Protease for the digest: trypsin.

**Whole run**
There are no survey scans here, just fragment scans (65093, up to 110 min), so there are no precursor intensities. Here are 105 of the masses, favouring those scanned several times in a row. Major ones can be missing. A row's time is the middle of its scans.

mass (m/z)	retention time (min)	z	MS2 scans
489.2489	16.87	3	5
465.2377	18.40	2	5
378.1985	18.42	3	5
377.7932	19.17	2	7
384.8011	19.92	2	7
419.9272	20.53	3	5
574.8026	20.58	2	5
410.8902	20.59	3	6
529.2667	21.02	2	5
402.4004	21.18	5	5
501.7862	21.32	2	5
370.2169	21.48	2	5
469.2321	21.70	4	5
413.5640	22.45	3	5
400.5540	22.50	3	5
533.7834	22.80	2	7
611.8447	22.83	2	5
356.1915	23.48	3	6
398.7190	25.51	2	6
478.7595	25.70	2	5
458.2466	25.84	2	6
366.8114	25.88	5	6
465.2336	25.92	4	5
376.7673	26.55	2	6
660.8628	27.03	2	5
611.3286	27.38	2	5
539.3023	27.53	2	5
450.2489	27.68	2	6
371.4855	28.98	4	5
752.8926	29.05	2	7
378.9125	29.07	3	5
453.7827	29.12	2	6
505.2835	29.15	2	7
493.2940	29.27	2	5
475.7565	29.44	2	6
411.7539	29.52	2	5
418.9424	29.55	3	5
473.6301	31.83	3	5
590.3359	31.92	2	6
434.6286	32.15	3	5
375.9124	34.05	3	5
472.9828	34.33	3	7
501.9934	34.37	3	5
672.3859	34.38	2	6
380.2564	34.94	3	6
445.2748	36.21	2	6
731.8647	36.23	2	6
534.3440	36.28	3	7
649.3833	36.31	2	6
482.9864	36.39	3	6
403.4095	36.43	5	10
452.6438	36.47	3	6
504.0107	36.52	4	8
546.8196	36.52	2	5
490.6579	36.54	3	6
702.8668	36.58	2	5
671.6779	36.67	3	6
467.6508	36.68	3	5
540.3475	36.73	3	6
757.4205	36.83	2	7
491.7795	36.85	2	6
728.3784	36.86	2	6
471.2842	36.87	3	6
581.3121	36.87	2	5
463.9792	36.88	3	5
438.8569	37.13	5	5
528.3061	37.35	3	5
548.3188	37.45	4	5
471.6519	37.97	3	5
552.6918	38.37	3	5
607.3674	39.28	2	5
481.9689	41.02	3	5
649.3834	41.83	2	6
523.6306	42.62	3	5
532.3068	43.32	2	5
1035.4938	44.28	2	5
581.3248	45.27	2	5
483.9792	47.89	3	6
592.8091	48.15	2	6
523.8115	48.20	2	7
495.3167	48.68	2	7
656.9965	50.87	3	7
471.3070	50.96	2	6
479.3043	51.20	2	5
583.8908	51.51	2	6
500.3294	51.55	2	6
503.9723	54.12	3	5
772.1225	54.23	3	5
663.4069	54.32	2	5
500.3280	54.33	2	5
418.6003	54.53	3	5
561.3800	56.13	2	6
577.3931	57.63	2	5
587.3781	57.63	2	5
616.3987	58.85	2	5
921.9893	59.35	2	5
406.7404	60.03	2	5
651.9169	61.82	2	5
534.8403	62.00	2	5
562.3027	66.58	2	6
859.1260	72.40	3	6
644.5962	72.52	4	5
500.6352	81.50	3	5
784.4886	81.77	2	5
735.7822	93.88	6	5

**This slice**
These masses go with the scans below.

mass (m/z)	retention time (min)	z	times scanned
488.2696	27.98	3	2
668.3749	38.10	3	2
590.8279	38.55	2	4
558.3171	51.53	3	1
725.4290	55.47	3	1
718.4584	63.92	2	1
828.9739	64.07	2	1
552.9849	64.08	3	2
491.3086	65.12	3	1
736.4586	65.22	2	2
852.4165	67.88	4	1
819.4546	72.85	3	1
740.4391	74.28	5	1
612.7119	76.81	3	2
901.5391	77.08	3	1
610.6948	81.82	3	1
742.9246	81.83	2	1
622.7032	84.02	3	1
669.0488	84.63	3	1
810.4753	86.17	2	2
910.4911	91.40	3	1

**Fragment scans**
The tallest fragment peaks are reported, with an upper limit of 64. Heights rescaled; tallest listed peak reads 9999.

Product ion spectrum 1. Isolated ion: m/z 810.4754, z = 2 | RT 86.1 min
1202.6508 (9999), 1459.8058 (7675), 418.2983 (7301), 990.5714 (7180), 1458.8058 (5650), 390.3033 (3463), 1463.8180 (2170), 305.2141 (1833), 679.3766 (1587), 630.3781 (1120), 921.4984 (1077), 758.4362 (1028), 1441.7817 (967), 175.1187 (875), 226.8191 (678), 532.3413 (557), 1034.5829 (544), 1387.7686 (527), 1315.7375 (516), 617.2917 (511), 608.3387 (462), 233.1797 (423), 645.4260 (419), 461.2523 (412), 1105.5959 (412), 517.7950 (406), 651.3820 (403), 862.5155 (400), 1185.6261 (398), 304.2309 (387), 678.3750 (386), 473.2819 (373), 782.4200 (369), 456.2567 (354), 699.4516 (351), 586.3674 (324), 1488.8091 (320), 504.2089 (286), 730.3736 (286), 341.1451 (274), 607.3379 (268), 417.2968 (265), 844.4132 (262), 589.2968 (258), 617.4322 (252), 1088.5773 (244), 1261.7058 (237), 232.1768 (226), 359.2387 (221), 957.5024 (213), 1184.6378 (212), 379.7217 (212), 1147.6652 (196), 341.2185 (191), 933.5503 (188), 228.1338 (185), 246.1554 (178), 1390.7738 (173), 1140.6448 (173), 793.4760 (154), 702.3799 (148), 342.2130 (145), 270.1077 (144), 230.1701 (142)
Suggested sequence: [TMTpro]-LPDGAYLLNLAR
Posterior probability: 99%
Peak labels: y1 = 175.12, internal LN = 228.13, y2 = 246.16, internal PDG = 270.11, intact tag = 305.21, internal PDGA = 341.15, internal LLN = 341.22, y3-NH3 = 342.21, y3 = 359.24, a1 = 390.30, b1 = 418.30, y4-NH3 = 456.26, y4 = 473.28, internal PDGAY = 504.21, y5 = 586.37, internal PDGAYL = 617.29, b3 = 630.38, y6 = 699.45, b5 = 758.44, y7 = 862.52, b6 = 921.50, y8 = 933.55, y9 = 990.57, b7 = 1034.58, y10-NH3 = 1088.58, y10 = 1105.60, b8 = 1147.67, y11-H2O = 1184.64, y11-NH3 = 1185.63, y11 = 1202.65, b9 = 1261.71

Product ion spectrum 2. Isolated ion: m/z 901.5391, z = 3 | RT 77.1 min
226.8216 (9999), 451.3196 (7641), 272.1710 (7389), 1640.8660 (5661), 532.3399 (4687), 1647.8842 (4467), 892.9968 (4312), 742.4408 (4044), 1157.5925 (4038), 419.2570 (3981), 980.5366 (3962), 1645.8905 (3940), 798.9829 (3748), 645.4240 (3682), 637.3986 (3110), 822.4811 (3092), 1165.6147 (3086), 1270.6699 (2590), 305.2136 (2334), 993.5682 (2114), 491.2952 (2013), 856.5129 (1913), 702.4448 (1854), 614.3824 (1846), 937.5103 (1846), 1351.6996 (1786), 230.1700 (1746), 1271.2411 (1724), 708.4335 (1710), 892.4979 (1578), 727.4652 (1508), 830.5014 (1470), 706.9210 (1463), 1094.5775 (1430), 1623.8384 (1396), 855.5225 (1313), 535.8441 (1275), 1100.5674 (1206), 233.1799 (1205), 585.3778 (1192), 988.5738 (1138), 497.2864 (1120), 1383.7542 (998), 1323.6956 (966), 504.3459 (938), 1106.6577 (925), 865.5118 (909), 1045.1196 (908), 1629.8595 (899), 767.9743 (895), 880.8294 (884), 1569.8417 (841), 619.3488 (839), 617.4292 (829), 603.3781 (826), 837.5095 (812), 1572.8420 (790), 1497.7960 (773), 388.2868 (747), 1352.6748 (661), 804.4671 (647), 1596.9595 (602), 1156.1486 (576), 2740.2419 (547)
Suggested sequence: [TMTpro]-K[TMTpro]AYVVGEGALIHELYK[TMTpro]
Posterior probability: 99%
Peak labels: intact tag = 305.21, y1 = 451.32, y5++ = 497.29, b4++ = 535.84, b5++ = 585.38, y2 = 614.38, b8++ = 706.92, y3 = 727.47, b9++ = 742.44, b10++ = 798.98, b11++ = 855.52, y4 = 856.51, b13++ = 988.57, y5 = 993.57, b14++ = 1045.12, y6 = 1106.66, b10 = 1596.96
Further peaks fit a co-eluting peptide: [TMTpro]-NLLGYDNAWK[TMTpro], charge 2, m/z 901.51; its peaks: b2 = 532.34, y2 = 637.40, b3 = 645.42, b4 = 702.44, y3 = 708.43, y4 = 822.48, b5 = 865.51, y5 = 937.51, b6 = 980.54, b7 = 1094.58, y6 = 1100.57, y7 = 1157.59, b8 = 1165.61, y8 = 1270.67, b9 = 1351.70, y9 = 1383.75

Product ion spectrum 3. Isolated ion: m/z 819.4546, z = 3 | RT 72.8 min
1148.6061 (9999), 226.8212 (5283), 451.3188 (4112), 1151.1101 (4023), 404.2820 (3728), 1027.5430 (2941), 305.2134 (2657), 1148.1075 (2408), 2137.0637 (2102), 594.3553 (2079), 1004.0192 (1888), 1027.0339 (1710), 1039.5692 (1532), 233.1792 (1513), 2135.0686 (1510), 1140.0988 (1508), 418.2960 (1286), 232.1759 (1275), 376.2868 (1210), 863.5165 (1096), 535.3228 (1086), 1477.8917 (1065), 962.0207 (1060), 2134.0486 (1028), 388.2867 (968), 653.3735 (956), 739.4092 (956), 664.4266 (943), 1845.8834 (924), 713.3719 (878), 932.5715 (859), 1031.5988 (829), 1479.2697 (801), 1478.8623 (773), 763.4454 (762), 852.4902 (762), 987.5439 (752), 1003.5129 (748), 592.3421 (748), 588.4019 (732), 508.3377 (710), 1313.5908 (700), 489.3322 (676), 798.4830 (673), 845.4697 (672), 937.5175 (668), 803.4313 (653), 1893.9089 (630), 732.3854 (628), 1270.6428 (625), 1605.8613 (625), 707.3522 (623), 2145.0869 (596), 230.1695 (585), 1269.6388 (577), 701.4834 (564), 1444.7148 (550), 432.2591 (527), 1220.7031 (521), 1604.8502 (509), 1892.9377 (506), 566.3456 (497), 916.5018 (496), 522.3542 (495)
Suggested sequence: [TMTpro]-VMGFIGGTSDRPAPISDK[TMTpro]
Posterior probability: 99%
Peak labels: intact tag = 305.21, a1 = 376.29, b1 = 404.28, y5++ = 432.26, y1 = 451.32, b2 = 535.32, y2 = 566.35, b3 = 592.34, y8++ = 594.36, y3 = 653.37, b11++ = 713.37, b4 = 739.41, b5 = 852.49, y5 = 863.52, b17++ = 1003.51, y17++ = 1027.03, y17++ isotope = 1027.54, y7 = 1031.60, b10 = 1269.64, b10 isotope = 1270.64, y13 = 1604.85, y13 isotope = 1605.86

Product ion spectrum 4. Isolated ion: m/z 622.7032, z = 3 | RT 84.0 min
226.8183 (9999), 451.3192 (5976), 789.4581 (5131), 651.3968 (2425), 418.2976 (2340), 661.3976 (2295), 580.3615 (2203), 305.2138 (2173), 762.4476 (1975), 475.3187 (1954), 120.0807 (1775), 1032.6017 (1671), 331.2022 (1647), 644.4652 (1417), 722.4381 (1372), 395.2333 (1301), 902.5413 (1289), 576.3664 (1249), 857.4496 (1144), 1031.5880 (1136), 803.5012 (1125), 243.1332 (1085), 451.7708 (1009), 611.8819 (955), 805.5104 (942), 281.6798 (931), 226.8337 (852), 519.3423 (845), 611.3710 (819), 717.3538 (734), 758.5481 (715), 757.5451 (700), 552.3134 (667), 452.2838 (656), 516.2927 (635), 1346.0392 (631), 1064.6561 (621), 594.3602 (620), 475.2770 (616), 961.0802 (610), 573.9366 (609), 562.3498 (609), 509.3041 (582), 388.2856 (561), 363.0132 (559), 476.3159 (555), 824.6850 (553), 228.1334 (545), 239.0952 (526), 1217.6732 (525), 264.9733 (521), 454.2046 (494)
Suggested sequence: [TMTpro]-IGWQLELAAEK[TMTpro]
Posterior probability: 99%
Peak labels: y2-H2O++ = 281.68, intact tag = 305.21, b1 = 418.30, y1 = 451.32, b2 = 475.32, y2-H2O = 562.35, y2 = 580.36, y3 = 651.40, b3 = 661.40, y4 = 722.44, b4 = 789.46, b5 = 902.54, b6 = 1031.59

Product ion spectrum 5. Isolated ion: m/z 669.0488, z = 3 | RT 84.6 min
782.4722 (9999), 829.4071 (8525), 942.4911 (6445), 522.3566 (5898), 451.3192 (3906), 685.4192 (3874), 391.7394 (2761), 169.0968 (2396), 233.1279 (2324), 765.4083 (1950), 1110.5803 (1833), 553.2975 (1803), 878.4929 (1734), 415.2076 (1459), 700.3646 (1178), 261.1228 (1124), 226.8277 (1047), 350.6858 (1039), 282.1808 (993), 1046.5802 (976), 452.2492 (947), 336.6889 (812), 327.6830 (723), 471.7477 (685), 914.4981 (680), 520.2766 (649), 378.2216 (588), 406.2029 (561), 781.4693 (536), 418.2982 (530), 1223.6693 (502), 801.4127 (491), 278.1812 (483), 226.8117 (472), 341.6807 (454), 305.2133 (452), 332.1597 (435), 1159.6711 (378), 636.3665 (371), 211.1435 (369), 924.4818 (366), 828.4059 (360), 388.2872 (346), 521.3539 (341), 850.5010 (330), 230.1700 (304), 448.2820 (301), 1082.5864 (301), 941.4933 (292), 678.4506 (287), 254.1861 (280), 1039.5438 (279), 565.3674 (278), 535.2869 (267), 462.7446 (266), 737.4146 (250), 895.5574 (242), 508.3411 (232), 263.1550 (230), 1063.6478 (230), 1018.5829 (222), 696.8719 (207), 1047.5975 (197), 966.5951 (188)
Suggested sequence: [TMTpro]-M[Oxidation]TFELPALPYAK[TMTpro]
Posterior probability: 99%
Peak labels: internal PA = 169.10, internal LP = 211.14, internal PY-CO = 233.13, internal PY = 261.12, internal LPA = 282.18, intact tag = 305.21, internal PYA = 332.16, y4++ = 391.74, y5++ = 448.28, y1 = 451.32, b1 = 452.25, y2 = 522.36, b2-H2O = 535.29, b2 = 553.30, b3-CH4SO = 636.37, y3 = 685.42, b3 = 700.36, b4-CH4SO = 765.41, y4 = 782.47, a4 = 801.41, b4 = 829.41, b5-CH4SO = 878.49, y5 = 895.56, a5 = 914.50, b5-H2O = 924.48, b5 = 942.49, y6 = 966.60, b6 = 1039.54, b7-CH4SO = 1046.58, y7 = 1063.65, a7 = 1082.59, b7 = 1110.58, b8-CH4SO = 1159.67, b8 = 1223.67

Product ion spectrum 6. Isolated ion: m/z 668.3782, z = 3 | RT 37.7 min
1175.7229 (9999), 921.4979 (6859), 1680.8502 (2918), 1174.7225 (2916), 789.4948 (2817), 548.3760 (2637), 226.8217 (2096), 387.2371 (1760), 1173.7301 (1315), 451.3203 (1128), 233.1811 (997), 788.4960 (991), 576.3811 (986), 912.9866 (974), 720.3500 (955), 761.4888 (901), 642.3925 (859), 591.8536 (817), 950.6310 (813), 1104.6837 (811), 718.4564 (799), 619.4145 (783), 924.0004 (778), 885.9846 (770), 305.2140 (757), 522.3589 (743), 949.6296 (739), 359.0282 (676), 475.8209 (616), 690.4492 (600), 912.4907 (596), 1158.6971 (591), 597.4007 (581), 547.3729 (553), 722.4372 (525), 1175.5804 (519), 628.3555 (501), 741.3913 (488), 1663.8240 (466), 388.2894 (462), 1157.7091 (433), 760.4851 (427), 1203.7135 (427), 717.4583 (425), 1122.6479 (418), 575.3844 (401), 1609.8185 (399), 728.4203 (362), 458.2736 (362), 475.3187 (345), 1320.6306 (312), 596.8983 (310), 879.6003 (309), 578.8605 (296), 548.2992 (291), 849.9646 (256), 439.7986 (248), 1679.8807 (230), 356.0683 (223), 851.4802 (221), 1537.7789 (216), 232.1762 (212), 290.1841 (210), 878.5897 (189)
Suggested sequence: [TMTpro]-NQ[Deamidated]GDK[TMTpro]EAEAK[TMTpro]
Posterior probability: 50%
Also possible: [TMTpro]-N[Deamidated]QGDK[TMTpro]EAEAK[TMTpro] 30%; other 20%
The fragments leave the site open.
Peak labels, taking the likeliest candidate: intact tag = 305.21, y1 = 451.32, y2 = 522.36, b2 = 548.30, y6++ = 642.39, b4 = 720.35, y4 = 722.44, y8++ = 728.42, b8++ = 741.39, y5 = 851.48

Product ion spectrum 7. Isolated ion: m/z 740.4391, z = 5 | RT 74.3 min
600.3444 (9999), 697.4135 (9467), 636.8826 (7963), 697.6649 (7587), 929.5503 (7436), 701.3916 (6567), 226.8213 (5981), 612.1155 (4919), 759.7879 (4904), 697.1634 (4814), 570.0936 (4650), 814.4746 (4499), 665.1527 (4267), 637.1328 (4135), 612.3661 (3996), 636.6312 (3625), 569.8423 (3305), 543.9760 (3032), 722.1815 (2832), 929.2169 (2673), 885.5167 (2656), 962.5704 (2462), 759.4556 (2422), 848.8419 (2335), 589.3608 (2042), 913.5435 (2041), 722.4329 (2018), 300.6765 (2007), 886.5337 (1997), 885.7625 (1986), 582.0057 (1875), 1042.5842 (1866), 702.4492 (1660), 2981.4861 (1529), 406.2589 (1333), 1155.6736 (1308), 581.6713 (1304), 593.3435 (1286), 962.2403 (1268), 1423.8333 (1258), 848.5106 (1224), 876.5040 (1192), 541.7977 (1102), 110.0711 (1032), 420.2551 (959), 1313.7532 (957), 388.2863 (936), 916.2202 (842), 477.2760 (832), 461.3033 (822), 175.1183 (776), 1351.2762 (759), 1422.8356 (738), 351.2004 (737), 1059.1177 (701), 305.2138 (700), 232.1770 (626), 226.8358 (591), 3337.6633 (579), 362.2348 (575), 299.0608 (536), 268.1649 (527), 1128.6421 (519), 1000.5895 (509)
Suggested sequence: [TMTpro]-GVQLHNEK[TMTpro]DLTK[TMTpro]PAVLEVITPTQVR
Posterior probability: 99%
Peak labels: imm H = 110.07, y1 = 175.12, internal PAV = 268.16, y5++ = 300.68, intact tag = 305.21, y6++ = 351.20, b1 = 362.23, b5++ = 420.26, b2 = 461.30, b6++ = 477.28, b7++ = 541.80, b9+++ = 543.98, b10+++ = 581.67, b10+++ isotope = 582.01, b3 = 589.36, y5 = 600.34, y6 = 701.39, b4 = 702.45, b12+++ = 759.46, b12+++ isotope = 759.79, y7 = 814.47, b15+++ = 848.51, b15+++ isotope = 848.84, y8 = 913.54, b17+++ = 929.22, b17+++ isotope = 929.55, b18+++ = 962.24, b18+++ isotope = 962.57, y9 = 1042.58, y10 = 1155.67, y13 = 1422.84, y13 isotope = 1423.83

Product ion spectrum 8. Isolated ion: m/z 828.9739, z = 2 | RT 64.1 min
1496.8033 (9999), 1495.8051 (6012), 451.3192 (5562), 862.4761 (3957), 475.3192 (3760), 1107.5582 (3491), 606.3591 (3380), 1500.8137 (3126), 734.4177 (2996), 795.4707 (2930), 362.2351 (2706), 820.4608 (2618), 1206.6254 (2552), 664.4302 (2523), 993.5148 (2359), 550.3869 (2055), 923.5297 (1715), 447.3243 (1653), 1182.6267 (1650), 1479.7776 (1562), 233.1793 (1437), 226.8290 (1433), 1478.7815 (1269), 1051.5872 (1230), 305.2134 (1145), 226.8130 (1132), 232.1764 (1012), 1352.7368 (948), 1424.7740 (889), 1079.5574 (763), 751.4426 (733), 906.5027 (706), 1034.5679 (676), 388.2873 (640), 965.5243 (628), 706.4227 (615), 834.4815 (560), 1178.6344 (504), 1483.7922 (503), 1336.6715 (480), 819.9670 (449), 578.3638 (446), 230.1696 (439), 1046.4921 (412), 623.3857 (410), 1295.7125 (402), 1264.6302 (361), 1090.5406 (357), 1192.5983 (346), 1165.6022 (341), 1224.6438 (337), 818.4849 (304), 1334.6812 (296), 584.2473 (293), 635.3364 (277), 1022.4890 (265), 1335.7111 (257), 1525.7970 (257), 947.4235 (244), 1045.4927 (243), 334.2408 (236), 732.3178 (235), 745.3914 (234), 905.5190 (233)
Suggested sequence: [TMTpro]-GIMQQMNVK[TMTpro]
Posterior probability: 99%
Peak labels: intact tag = 305.21, a1 = 334.24, b1 = 362.24, a2 = 447.32, y1 = 451.32, b2 = 475.32, y2 = 550.39, a3 = 578.36, b3 = 606.36, y3 = 664.43, a4 = 706.42, b4 = 734.42, y4 = 795.47, p-H2O++ = 819.97, p-NH3++ = 820.46, a5 = 834.48, b5 = 862.48, y5-NH3 = 906.50, y5 = 923.53, a6 = 965.52, b6 = 993.51, y6-NH3 = 1034.57, y6 = 1051.59, a7 = 1079.56, b7-NH3 = 1090.54, b7 = 1107.56, y7-NH3 = 1165.60, a8 = 1178.63, y7 = 1182.63, b8 = 1206.63, y8 = 1295.71

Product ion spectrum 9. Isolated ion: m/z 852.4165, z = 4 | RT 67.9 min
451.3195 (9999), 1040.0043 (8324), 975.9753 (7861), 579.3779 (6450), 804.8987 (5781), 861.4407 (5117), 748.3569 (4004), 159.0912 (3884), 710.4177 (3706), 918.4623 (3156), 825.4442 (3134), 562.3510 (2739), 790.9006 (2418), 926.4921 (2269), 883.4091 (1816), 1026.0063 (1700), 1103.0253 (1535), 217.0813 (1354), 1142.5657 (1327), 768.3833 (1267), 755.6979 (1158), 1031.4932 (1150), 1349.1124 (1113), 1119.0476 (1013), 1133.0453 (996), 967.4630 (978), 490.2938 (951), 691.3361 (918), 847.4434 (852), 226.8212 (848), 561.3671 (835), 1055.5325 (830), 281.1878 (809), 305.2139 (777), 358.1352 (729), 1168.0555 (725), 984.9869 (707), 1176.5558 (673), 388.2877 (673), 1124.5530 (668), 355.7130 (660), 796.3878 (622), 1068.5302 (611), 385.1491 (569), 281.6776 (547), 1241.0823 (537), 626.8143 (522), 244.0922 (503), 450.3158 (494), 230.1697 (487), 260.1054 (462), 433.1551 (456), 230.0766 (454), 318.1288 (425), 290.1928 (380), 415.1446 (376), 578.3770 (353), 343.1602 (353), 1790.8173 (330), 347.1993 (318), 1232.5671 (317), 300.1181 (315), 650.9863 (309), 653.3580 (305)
Suggested sequence: [TMTpro]-GQYDDVNRENLLNDQWSETDMQK[TMTpro]
Posterior probability: 99%
Peak labels: imm W = 159.09, internal SE = 217.08, internal ND = 230.08, internal EN = 244.09, internal MQ = 260.11, y2-NH3++ = 281.68, y2++ = 290.19, internal SET-H2O = 300.12, intact tag = 305.21, internal SET = 318.13, internal LND = 343.16, y3-NH3++ = 347.20, y3++ = 355.71, internal NDQ = 358.14, internal SETD = 433.16, y1 = 451.32, b2 = 490.29, y2-H2O = 561.37, y2-NH3 = 562.35, y2 = 579.38, b8++ = 626.81, b3 = 653.36, b9++ = 691.34, y3 = 710.42, b10++ = 748.36, b4 = 768.38, b11-NH3++ = 796.39, b11++ = 804.90, y4 = 825.44, b12++ = 861.44, b5 = 883.41, b13++ = 918.46, y5 = 926.49, b14-NH3++ = 967.46, b14++ = 975.98, b15-NH3++ = 1031.49, b15++ = 1040.00, y6 = 1055.53, y7-H2O = 1124.55, b16++ = 1133.05, y7 = 1142.57, b17-NH3++ = 1168.06, b17++ = 1176.56, b18-NH3++ = 1232.57, b18++ = 1241.08, b20++ = 1349.11

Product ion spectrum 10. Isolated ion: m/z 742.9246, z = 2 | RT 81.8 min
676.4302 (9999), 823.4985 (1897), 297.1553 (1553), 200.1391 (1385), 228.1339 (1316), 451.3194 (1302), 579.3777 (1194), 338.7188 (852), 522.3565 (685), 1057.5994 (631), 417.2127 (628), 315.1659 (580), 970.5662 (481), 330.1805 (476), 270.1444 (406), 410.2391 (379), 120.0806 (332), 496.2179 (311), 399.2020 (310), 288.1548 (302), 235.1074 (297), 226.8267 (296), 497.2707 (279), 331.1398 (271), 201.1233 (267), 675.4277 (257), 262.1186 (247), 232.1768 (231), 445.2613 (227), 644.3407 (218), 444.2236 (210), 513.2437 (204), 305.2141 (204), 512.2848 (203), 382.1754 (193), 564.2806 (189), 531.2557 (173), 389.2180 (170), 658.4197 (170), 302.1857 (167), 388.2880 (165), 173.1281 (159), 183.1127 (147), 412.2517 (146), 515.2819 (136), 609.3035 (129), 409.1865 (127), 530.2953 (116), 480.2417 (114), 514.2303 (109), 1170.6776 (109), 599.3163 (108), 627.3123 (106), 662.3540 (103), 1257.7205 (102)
Suggested sequence: NISLSFFPGAK[TMTpro]
Posterior probability: 99%
Peak labels: imm F = 120.08, internal IS-CO = 173.13, internal IS-H2O = 183.11, a2 = 200.14, internal IS = 201.12, b2 = 228.13, internal SF = 235.11, internal SLS-H2O = 270.14, internal SLS = 288.15, b3-H2O = 297.16, intact tag = 305.21, b3 = 315.17, internal SFF = 382.18, b4-H2O = 410.24, y5++ = 412.25, y1 = 451.32, b5-H2O = 497.27, b5 = 515.28, y2 = 522.36, y3 = 579.38, b6-H2O = 644.34, y4-H2O = 658.42, b6 = 662.35, y4 = 676.43, y5 = 823.50, y6 = 970.57, y7 = 1057.60, y8 = 1170.68, y9 = 1257.72

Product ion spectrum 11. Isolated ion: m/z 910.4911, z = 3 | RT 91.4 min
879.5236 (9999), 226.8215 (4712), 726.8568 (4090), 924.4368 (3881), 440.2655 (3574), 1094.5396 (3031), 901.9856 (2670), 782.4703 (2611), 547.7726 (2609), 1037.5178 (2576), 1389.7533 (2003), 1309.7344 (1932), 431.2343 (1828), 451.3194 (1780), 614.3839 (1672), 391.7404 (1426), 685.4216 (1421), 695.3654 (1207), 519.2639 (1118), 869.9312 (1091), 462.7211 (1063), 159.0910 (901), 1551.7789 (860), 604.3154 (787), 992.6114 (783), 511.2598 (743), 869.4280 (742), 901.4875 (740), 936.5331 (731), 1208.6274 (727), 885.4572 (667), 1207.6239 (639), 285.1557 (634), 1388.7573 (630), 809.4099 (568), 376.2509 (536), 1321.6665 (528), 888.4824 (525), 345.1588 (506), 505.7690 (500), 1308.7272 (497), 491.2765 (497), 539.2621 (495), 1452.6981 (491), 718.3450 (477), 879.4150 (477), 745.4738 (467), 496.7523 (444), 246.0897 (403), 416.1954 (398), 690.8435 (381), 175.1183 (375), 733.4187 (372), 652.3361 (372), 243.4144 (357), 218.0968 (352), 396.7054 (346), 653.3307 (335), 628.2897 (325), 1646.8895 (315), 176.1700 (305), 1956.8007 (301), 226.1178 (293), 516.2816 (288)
Suggested sequence: [TMTpro]-ADGFNDIGINMVWLPPAYK[TMTpro]
Posterior probability: 99%
Peak labels: imm W = 159.09, internal NM-CO = 218.10, internal NM = 246.09, internal GIN = 285.16, internal NMV = 345.16, b1 = 376.25, y4++ = 391.74, internal GINM = 416.20, y5++ = 440.27, y1 = 451.32, b2 = 491.28, y2 = 614.38, y3 = 685.42, b4 = 695.37, y4 = 782.47, b5 = 809.41, y5 = 879.52, b6 = 924.44, y6 = 992.61, b7 = 1037.52, b8 = 1094.54, b9 = 1207.62, b9 isotope = 1208.63, b10 = 1321.67, b11 = 1452.70, b12 = 1551.78

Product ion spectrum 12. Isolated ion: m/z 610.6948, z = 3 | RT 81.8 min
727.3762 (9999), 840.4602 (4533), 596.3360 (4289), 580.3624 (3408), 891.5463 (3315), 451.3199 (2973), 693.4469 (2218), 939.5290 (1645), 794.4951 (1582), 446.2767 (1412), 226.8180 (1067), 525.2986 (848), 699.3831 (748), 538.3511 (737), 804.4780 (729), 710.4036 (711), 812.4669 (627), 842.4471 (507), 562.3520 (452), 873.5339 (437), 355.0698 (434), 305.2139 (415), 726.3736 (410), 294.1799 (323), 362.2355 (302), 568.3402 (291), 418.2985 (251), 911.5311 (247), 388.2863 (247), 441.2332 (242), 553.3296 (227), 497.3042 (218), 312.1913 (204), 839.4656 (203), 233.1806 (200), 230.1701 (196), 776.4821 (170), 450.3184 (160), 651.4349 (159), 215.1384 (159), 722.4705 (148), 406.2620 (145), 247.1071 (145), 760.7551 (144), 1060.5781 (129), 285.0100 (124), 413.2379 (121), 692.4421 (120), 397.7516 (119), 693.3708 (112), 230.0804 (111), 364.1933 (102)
Suggested sequence: [TMTpro]-GYAMIVPTLEK[TMTpro]
Posterior probability: 99%
Peak labels: internal TL = 215.14, internal PTL-H2O = 294.18, intact tag = 305.21, internal PTL = 312.19, b1 = 362.24, y4++ = 397.75, internal PTLE = 441.23, y5++ = 446.28, y1 = 451.32, a2 = 497.30, b2 = 525.30, y2-H2O = 562.35, a3 = 568.34, y2 = 580.36, b3 = 596.34, y3 = 693.45, a4 = 699.38, b4 = 727.38, y4-H2O = 776.48, y4 = 794.50, a5 = 812.47, b5 = 840.46, y5-H2O = 873.53, y5 = 891.55, a6 = 911.53, b6 = 939.53

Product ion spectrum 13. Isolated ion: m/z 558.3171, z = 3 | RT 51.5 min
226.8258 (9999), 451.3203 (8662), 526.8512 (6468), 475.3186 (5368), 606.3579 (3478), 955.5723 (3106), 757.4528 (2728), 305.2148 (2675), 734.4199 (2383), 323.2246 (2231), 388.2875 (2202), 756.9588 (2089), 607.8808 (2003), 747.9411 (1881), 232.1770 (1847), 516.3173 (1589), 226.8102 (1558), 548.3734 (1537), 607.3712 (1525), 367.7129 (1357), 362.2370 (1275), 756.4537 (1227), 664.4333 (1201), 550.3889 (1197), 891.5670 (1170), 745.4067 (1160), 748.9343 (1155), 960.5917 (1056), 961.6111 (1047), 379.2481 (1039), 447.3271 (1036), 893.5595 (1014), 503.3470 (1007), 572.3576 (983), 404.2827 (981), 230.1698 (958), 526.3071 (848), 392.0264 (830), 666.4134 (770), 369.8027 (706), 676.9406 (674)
Relative to scan 8, this peptide measures about 16.00 Da heavier. Shared peaks include that scan's b1, b2, b3, b4, y1, y2 and y3.
Suggested sequence: [TMTpro]-GIMQQM[Oxidation]NVK[TMTpro]
Posterior probability: 99%
Peak labels: intact tag = 305.21, b1 = 362.24, a2 = 447.33, y1 = 451.32, b2 = 475.32, y2 = 550.39, b3 = 606.36, y3 = 664.43, b4 = 734.42

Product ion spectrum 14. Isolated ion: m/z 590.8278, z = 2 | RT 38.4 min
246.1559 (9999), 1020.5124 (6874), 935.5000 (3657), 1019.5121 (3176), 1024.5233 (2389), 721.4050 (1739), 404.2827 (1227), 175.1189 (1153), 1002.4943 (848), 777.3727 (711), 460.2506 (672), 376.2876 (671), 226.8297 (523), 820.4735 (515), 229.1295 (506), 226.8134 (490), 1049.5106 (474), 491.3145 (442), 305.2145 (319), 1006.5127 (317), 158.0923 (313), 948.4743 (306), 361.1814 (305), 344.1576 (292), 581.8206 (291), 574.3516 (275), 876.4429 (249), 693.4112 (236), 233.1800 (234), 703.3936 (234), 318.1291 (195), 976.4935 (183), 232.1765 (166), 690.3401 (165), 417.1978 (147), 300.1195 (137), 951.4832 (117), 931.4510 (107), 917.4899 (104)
Suggested sequence: [TMTpro]-VSTEVDAR
Posterior probability: 99%
Peak labels: y1-NH3 = 158.09, y1 = 175.12, y2-NH3 = 229.13, y2 = 246.16, internal STE-H2O = 300.12, intact tag = 305.21, internal STE = 318.13, y3-NH3 = 344.16, y3 = 361.18, a1 = 376.29, b1 = 404.28, internal STEV = 417.20, y4 = 460.25, b2 = 491.31, b3-H2O = 574.35, p-H2O++ = 581.82, y6 = 690.34, a4 = 693.41, b4-H2O = 703.39, b4 = 721.41, y7 = 777.37, b5 = 820.47, b6-H2O = 917.49, b6 = 935.50

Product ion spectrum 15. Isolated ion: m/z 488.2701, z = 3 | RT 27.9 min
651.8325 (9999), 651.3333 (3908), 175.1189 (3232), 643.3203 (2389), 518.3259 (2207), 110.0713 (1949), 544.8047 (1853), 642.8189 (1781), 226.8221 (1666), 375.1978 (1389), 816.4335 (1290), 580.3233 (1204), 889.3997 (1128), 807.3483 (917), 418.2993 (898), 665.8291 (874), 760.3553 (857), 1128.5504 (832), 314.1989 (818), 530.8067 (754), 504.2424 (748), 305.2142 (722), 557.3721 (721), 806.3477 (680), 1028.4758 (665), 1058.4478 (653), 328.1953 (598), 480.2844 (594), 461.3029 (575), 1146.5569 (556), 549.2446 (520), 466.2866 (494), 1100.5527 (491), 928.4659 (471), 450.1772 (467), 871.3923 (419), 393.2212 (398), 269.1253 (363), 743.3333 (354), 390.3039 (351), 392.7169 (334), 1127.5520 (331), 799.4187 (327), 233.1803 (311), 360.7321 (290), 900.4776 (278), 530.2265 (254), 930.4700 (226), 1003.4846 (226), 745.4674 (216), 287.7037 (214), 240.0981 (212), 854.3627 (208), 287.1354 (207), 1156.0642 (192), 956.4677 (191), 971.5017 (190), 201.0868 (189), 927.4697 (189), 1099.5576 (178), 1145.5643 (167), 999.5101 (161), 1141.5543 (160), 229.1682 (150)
Suggested sequence: [TMTpro]-LREQQEAER
Posterior probability: 99%
Peak labels: y1 = 175.12, y2-NH3 = 287.14, b2++ = 287.70, intact tag = 305.21, y3 = 375.20, a1 = 390.30, b1 = 418.30, b5++ = 480.28, y4 = 504.24, b6++ = 544.80, b2-NH3 = 557.37, b7++ = 580.32, y6-NH3 = 743.33, y6 = 760.36, y7-H2O = 871.39, y7 = 889.40, y8-NH3 = 1028.48

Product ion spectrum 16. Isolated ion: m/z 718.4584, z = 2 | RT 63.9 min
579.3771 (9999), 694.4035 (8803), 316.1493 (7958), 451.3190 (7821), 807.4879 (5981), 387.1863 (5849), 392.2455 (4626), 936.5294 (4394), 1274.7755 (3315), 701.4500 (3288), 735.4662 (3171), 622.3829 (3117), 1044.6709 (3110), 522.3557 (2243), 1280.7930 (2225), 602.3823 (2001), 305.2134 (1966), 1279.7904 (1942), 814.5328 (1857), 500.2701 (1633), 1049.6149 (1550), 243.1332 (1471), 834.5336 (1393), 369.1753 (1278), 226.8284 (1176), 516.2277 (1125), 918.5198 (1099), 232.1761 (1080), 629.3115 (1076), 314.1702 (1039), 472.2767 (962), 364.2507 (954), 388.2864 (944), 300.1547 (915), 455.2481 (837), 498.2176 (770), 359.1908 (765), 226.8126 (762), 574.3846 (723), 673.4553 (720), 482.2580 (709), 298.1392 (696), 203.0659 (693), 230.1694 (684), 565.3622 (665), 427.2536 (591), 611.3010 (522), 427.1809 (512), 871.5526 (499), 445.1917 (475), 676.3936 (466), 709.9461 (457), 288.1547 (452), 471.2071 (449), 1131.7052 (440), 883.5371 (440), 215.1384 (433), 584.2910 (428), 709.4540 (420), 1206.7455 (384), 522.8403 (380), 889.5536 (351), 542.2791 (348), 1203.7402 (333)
Suggested sequence: [TMTpro]-SPLVLGNK[TMTpro]
Posterior probability: 99%
Peak labels: intact tag = 305.21, a1 = 364.25, b1 = 392.25, y1 = 451.32, y7++ = 522.84, y2 = 565.36, a3 = 574.38, b3 = 602.38, y3 = 622.38, a4 = 673.46, b4 = 701.45, p-H2O++ = 709.45, p-NH3++ = 709.95, y4 = 735.47, b5 = 814.53, y5 = 834.53, b6 = 871.55, y7 = 1044.67

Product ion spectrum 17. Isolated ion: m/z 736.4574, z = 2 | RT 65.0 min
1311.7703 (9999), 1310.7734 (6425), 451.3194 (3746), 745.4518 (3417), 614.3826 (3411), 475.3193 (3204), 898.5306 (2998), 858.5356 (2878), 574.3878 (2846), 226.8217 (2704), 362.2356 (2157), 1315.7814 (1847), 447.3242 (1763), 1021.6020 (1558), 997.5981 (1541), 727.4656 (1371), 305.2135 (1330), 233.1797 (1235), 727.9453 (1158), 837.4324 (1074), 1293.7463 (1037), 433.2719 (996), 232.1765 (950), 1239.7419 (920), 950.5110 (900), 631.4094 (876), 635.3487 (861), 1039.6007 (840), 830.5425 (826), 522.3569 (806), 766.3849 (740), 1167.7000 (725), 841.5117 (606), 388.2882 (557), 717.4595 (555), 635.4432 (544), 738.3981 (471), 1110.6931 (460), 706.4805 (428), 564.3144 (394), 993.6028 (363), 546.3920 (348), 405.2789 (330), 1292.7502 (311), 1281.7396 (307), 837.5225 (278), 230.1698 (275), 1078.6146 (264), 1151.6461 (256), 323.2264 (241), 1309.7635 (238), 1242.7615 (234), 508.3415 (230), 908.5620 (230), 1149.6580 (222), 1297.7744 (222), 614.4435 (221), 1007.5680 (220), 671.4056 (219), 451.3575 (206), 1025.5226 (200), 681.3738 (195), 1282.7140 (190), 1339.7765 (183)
Suggested sequence: [TMTpro]-GIVGNIYK[TMTpro]
Posterior probability: 99%
Peak labels: intact tag = 305.21, b1 = 362.24, a2 = 447.32, y1 = 451.32, b2 = 475.32, a3 = 546.39, b3 = 574.39, y2 = 614.38, b4 = 631.41, a5 = 717.46, y3 = 727.47, p-NH3++ = 727.95, b5 = 745.45, a6 = 830.54, y4 = 841.51, b6 = 858.54, y5 = 898.53, a7 = 993.60, y6 = 997.60, b7 = 1021.60, y7 = 1110.69
Further peaks fit a co-eluting peptide: [TMTpro]-QMAMALAK[TMTpro], charge 2, m/z 736.43; its peaks: y2 = 522.36, b2 = 564.31, b3 = 635.35, y3 = 635.44, y4 = 706.48, b4 = 766.38, b5 = 837.43, y5 = 837.52, b6 = 950.51, y7 = 1039.60

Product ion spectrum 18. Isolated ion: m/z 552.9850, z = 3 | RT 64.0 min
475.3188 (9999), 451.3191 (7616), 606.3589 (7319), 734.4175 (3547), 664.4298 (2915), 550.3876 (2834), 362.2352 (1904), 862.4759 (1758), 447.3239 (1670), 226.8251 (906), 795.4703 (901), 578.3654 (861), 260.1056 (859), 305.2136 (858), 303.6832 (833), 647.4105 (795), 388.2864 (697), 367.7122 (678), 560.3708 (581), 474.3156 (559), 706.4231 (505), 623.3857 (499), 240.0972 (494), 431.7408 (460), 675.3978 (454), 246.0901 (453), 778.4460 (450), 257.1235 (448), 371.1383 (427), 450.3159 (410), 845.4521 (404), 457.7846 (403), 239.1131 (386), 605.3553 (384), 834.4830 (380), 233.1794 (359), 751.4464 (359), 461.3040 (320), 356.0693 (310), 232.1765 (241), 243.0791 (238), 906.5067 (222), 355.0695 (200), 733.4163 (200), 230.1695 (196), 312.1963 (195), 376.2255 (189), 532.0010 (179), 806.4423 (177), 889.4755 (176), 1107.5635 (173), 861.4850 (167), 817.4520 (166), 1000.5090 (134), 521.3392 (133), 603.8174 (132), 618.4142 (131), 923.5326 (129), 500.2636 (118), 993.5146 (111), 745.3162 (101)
The same neutral mass as scan 8, at another charge and at about the same time. Recurring here: that scan's b5, b6, b7, y1, y2, y3, y4 and y5.
Suggested sequence: [TMTpro]-GIMQQMNVK[TMTpro]
Posterior probability: 99%
Peak labels: internal MN = 246.09, internal QQ = 257.12, internal MQ = 260.11, intact tag = 305.21, b1 = 362.24, a2 = 447.32, y1 = 451.32, b2 = 475.32, y2 = 550.39, a3 = 578.37, b3 = 606.36, y3 = 664.43, a4 = 706.42, b4 = 734.42, y4-NH3 = 778.45, y4 = 795.47, a5 = 834.48, b5-NH3 = 845.45, b5 = 862.48, y5-NH3 = 906.51, y5 = 923.53, b6 = 993.51, b7 = 1107.56

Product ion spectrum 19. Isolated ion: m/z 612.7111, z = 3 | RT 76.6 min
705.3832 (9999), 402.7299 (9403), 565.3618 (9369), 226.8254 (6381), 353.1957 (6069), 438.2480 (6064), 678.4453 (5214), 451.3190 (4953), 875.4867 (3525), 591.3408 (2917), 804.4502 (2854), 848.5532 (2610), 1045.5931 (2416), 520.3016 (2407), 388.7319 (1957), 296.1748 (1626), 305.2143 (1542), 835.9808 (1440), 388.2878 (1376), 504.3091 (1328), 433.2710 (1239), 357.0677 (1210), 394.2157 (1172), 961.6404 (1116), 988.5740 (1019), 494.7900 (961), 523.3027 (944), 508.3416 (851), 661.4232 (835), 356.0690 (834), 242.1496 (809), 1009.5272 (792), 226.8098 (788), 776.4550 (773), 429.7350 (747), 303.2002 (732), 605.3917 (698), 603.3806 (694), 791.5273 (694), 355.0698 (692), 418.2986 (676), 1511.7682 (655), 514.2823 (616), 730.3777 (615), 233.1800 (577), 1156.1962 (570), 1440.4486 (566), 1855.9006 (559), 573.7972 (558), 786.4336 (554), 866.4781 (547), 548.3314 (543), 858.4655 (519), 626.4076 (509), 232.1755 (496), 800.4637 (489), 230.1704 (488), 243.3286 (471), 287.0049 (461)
Suggested sequence: [TMTpro]-SQANVALGLLNK[TMTpro]
Posterior probability: 98%
Peak labels: internal ALG = 242.15, intact tag = 305.21, y1 = 451.32, b2 = 520.30, y2-NH3 = 548.33, y2 = 565.36, b3 = 591.34, y3-NH3 = 661.42, y3 = 678.45, b4 = 705.38, a5 = 776.46, b5-H2O = 786.43, y4 = 791.53, b5 = 804.45, y5 = 848.55, b6-NH3 = 858.47, b6 = 875.49, y6 = 961.64, b7 = 988.57, b8 = 1045.59

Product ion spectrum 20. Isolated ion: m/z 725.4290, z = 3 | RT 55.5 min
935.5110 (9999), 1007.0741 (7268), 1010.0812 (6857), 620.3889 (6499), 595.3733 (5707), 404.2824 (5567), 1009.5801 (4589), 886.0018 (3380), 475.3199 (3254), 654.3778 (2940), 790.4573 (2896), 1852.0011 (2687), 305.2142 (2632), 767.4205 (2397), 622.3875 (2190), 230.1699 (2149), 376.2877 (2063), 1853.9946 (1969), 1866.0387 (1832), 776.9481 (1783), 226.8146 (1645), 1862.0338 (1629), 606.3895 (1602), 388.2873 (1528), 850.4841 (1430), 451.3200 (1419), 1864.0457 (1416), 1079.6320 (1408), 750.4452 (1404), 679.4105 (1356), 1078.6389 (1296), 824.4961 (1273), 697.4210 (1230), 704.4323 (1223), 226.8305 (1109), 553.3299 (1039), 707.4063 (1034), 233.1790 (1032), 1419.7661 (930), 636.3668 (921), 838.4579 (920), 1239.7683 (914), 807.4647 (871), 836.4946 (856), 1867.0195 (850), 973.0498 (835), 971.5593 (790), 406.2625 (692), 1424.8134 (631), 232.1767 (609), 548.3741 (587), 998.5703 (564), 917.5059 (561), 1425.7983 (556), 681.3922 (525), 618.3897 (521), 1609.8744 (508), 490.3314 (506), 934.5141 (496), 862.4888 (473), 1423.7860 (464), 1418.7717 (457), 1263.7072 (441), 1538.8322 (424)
Suggested sequence: [TMTpro]-VAFGAGK[TMTpro]PAGDGSK[TMTpro]
Posterior probability: 99%
Peak labels: intact tag = 305.21, a1 = 376.29, b1 = 404.28, y1 = 451.32, b2 = 475.32, internal GK[TMTpro] = 490.33, y3 = 595.37, internal GAGK[TMTpro] = 618.39, b7++ = 620.39, b3 = 622.39, b4 = 679.41, b9++ = 704.43, b5 = 750.45, y5 = 767.42, y11++ = 776.95, b11++ = 790.46, b6 = 807.46, y6 = 838.46, y12++ = 850.48, b13++ = 862.49, y13++ = 886.00, y7-H2O = 917.51, y7 = 935.51, b7 = 1239.77

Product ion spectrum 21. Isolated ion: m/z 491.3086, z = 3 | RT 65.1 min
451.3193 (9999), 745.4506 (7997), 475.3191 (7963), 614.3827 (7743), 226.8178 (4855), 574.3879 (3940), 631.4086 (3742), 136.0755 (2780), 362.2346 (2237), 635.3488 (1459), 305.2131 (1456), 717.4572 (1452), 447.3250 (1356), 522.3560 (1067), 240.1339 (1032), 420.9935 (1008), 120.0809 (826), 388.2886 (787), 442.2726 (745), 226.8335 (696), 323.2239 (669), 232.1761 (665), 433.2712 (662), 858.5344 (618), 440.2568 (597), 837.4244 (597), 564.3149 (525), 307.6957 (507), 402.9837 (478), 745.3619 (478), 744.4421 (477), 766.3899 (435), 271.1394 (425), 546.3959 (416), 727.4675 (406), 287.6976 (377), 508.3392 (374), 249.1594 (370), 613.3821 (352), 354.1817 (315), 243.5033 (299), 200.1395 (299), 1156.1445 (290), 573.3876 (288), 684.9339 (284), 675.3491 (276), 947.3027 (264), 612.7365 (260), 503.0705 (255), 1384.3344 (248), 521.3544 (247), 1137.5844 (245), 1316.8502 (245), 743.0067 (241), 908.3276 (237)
The same neutral mass as scan 17, in a different charge state and at about the same time. The peaks in common include that scan's b2, b3, b4, b5, b6, y1, y2 and y3.
Suggested sequence: [TMTpro]-GIVGNIYK[TMTpro]
Posterior probability: 99%
Peak labels: imm Y = 136.08, internal VGN = 271.14, intact tag = 305.21, y2++ = 307.70, b1 = 362.23, a2 = 447.33, y1 = 451.32, b2 = 475.32, a3 = 546.40, b3 = 574.39, y2 = 614.38, b4 = 631.41, a5 = 717.46, y3 = 727.47, b5 = 745.45, b6 = 858.53

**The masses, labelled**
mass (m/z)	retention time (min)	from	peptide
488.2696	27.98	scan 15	[TMTpro]-LREQQEAER
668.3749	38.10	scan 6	[TMTpro]-NQ[Deamidated]GDK[TMTpro]EAEAK[TMTpro] (uncertain)
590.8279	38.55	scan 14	[TMTpro]-VSTEVDAR
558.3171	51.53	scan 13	[TMTpro]-GIMQQM[Oxidation]NVK[TMTpro]
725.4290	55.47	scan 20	[TMTpro]-VAFGAGK[TMTpro]PAGDGSK[TMTpro]
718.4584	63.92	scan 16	[TMTpro]-SPLVLGNK[TMTpro]
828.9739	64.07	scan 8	[TMTpro]-GIMQQMNVK[TMTpro]
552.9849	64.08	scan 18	[TMTpro]-GIMQQMNVK[TMTpro]
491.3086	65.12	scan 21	[TMTpro]-GIVGNIYK[TMTpro]
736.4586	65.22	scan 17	[TMTpro]-GIVGNIYK[TMTpro]
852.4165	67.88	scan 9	[TMTpro]-GQYDDVNRENLLNDQWSETDMQK[TMTpro]
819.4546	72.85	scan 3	[TMTpro]-VMGFIGGTSDRPAPISDK[TMTpro]
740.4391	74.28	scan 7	[TMTpro]-GVQLHNEK[TMTpro]DLTK[TMTpro]PAVLEVITPTQVR
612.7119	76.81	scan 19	[TMTpro]-SQANVALGLLNK[TMTpro]
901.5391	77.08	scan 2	[TMTpro]-K[TMTpro]AYVVGEGALIHELYK[TMTpro]
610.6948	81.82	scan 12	[TMTpro]-GYAMIVPTLEK[TMTpro]
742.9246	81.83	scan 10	NISLSFFPGAK[TMTpro]
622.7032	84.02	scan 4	[TMTpro]-IGWQLELAAEK[TMTpro]
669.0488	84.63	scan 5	[TMTpro]-M[Oxidation]TFELPALPYAK[TMTpro]
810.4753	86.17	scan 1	[TMTpro]-LPDGAYLLNLAR
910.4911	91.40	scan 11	[TMTpro]-ADGFNDIGINMVWLPPAYK[TMTpro]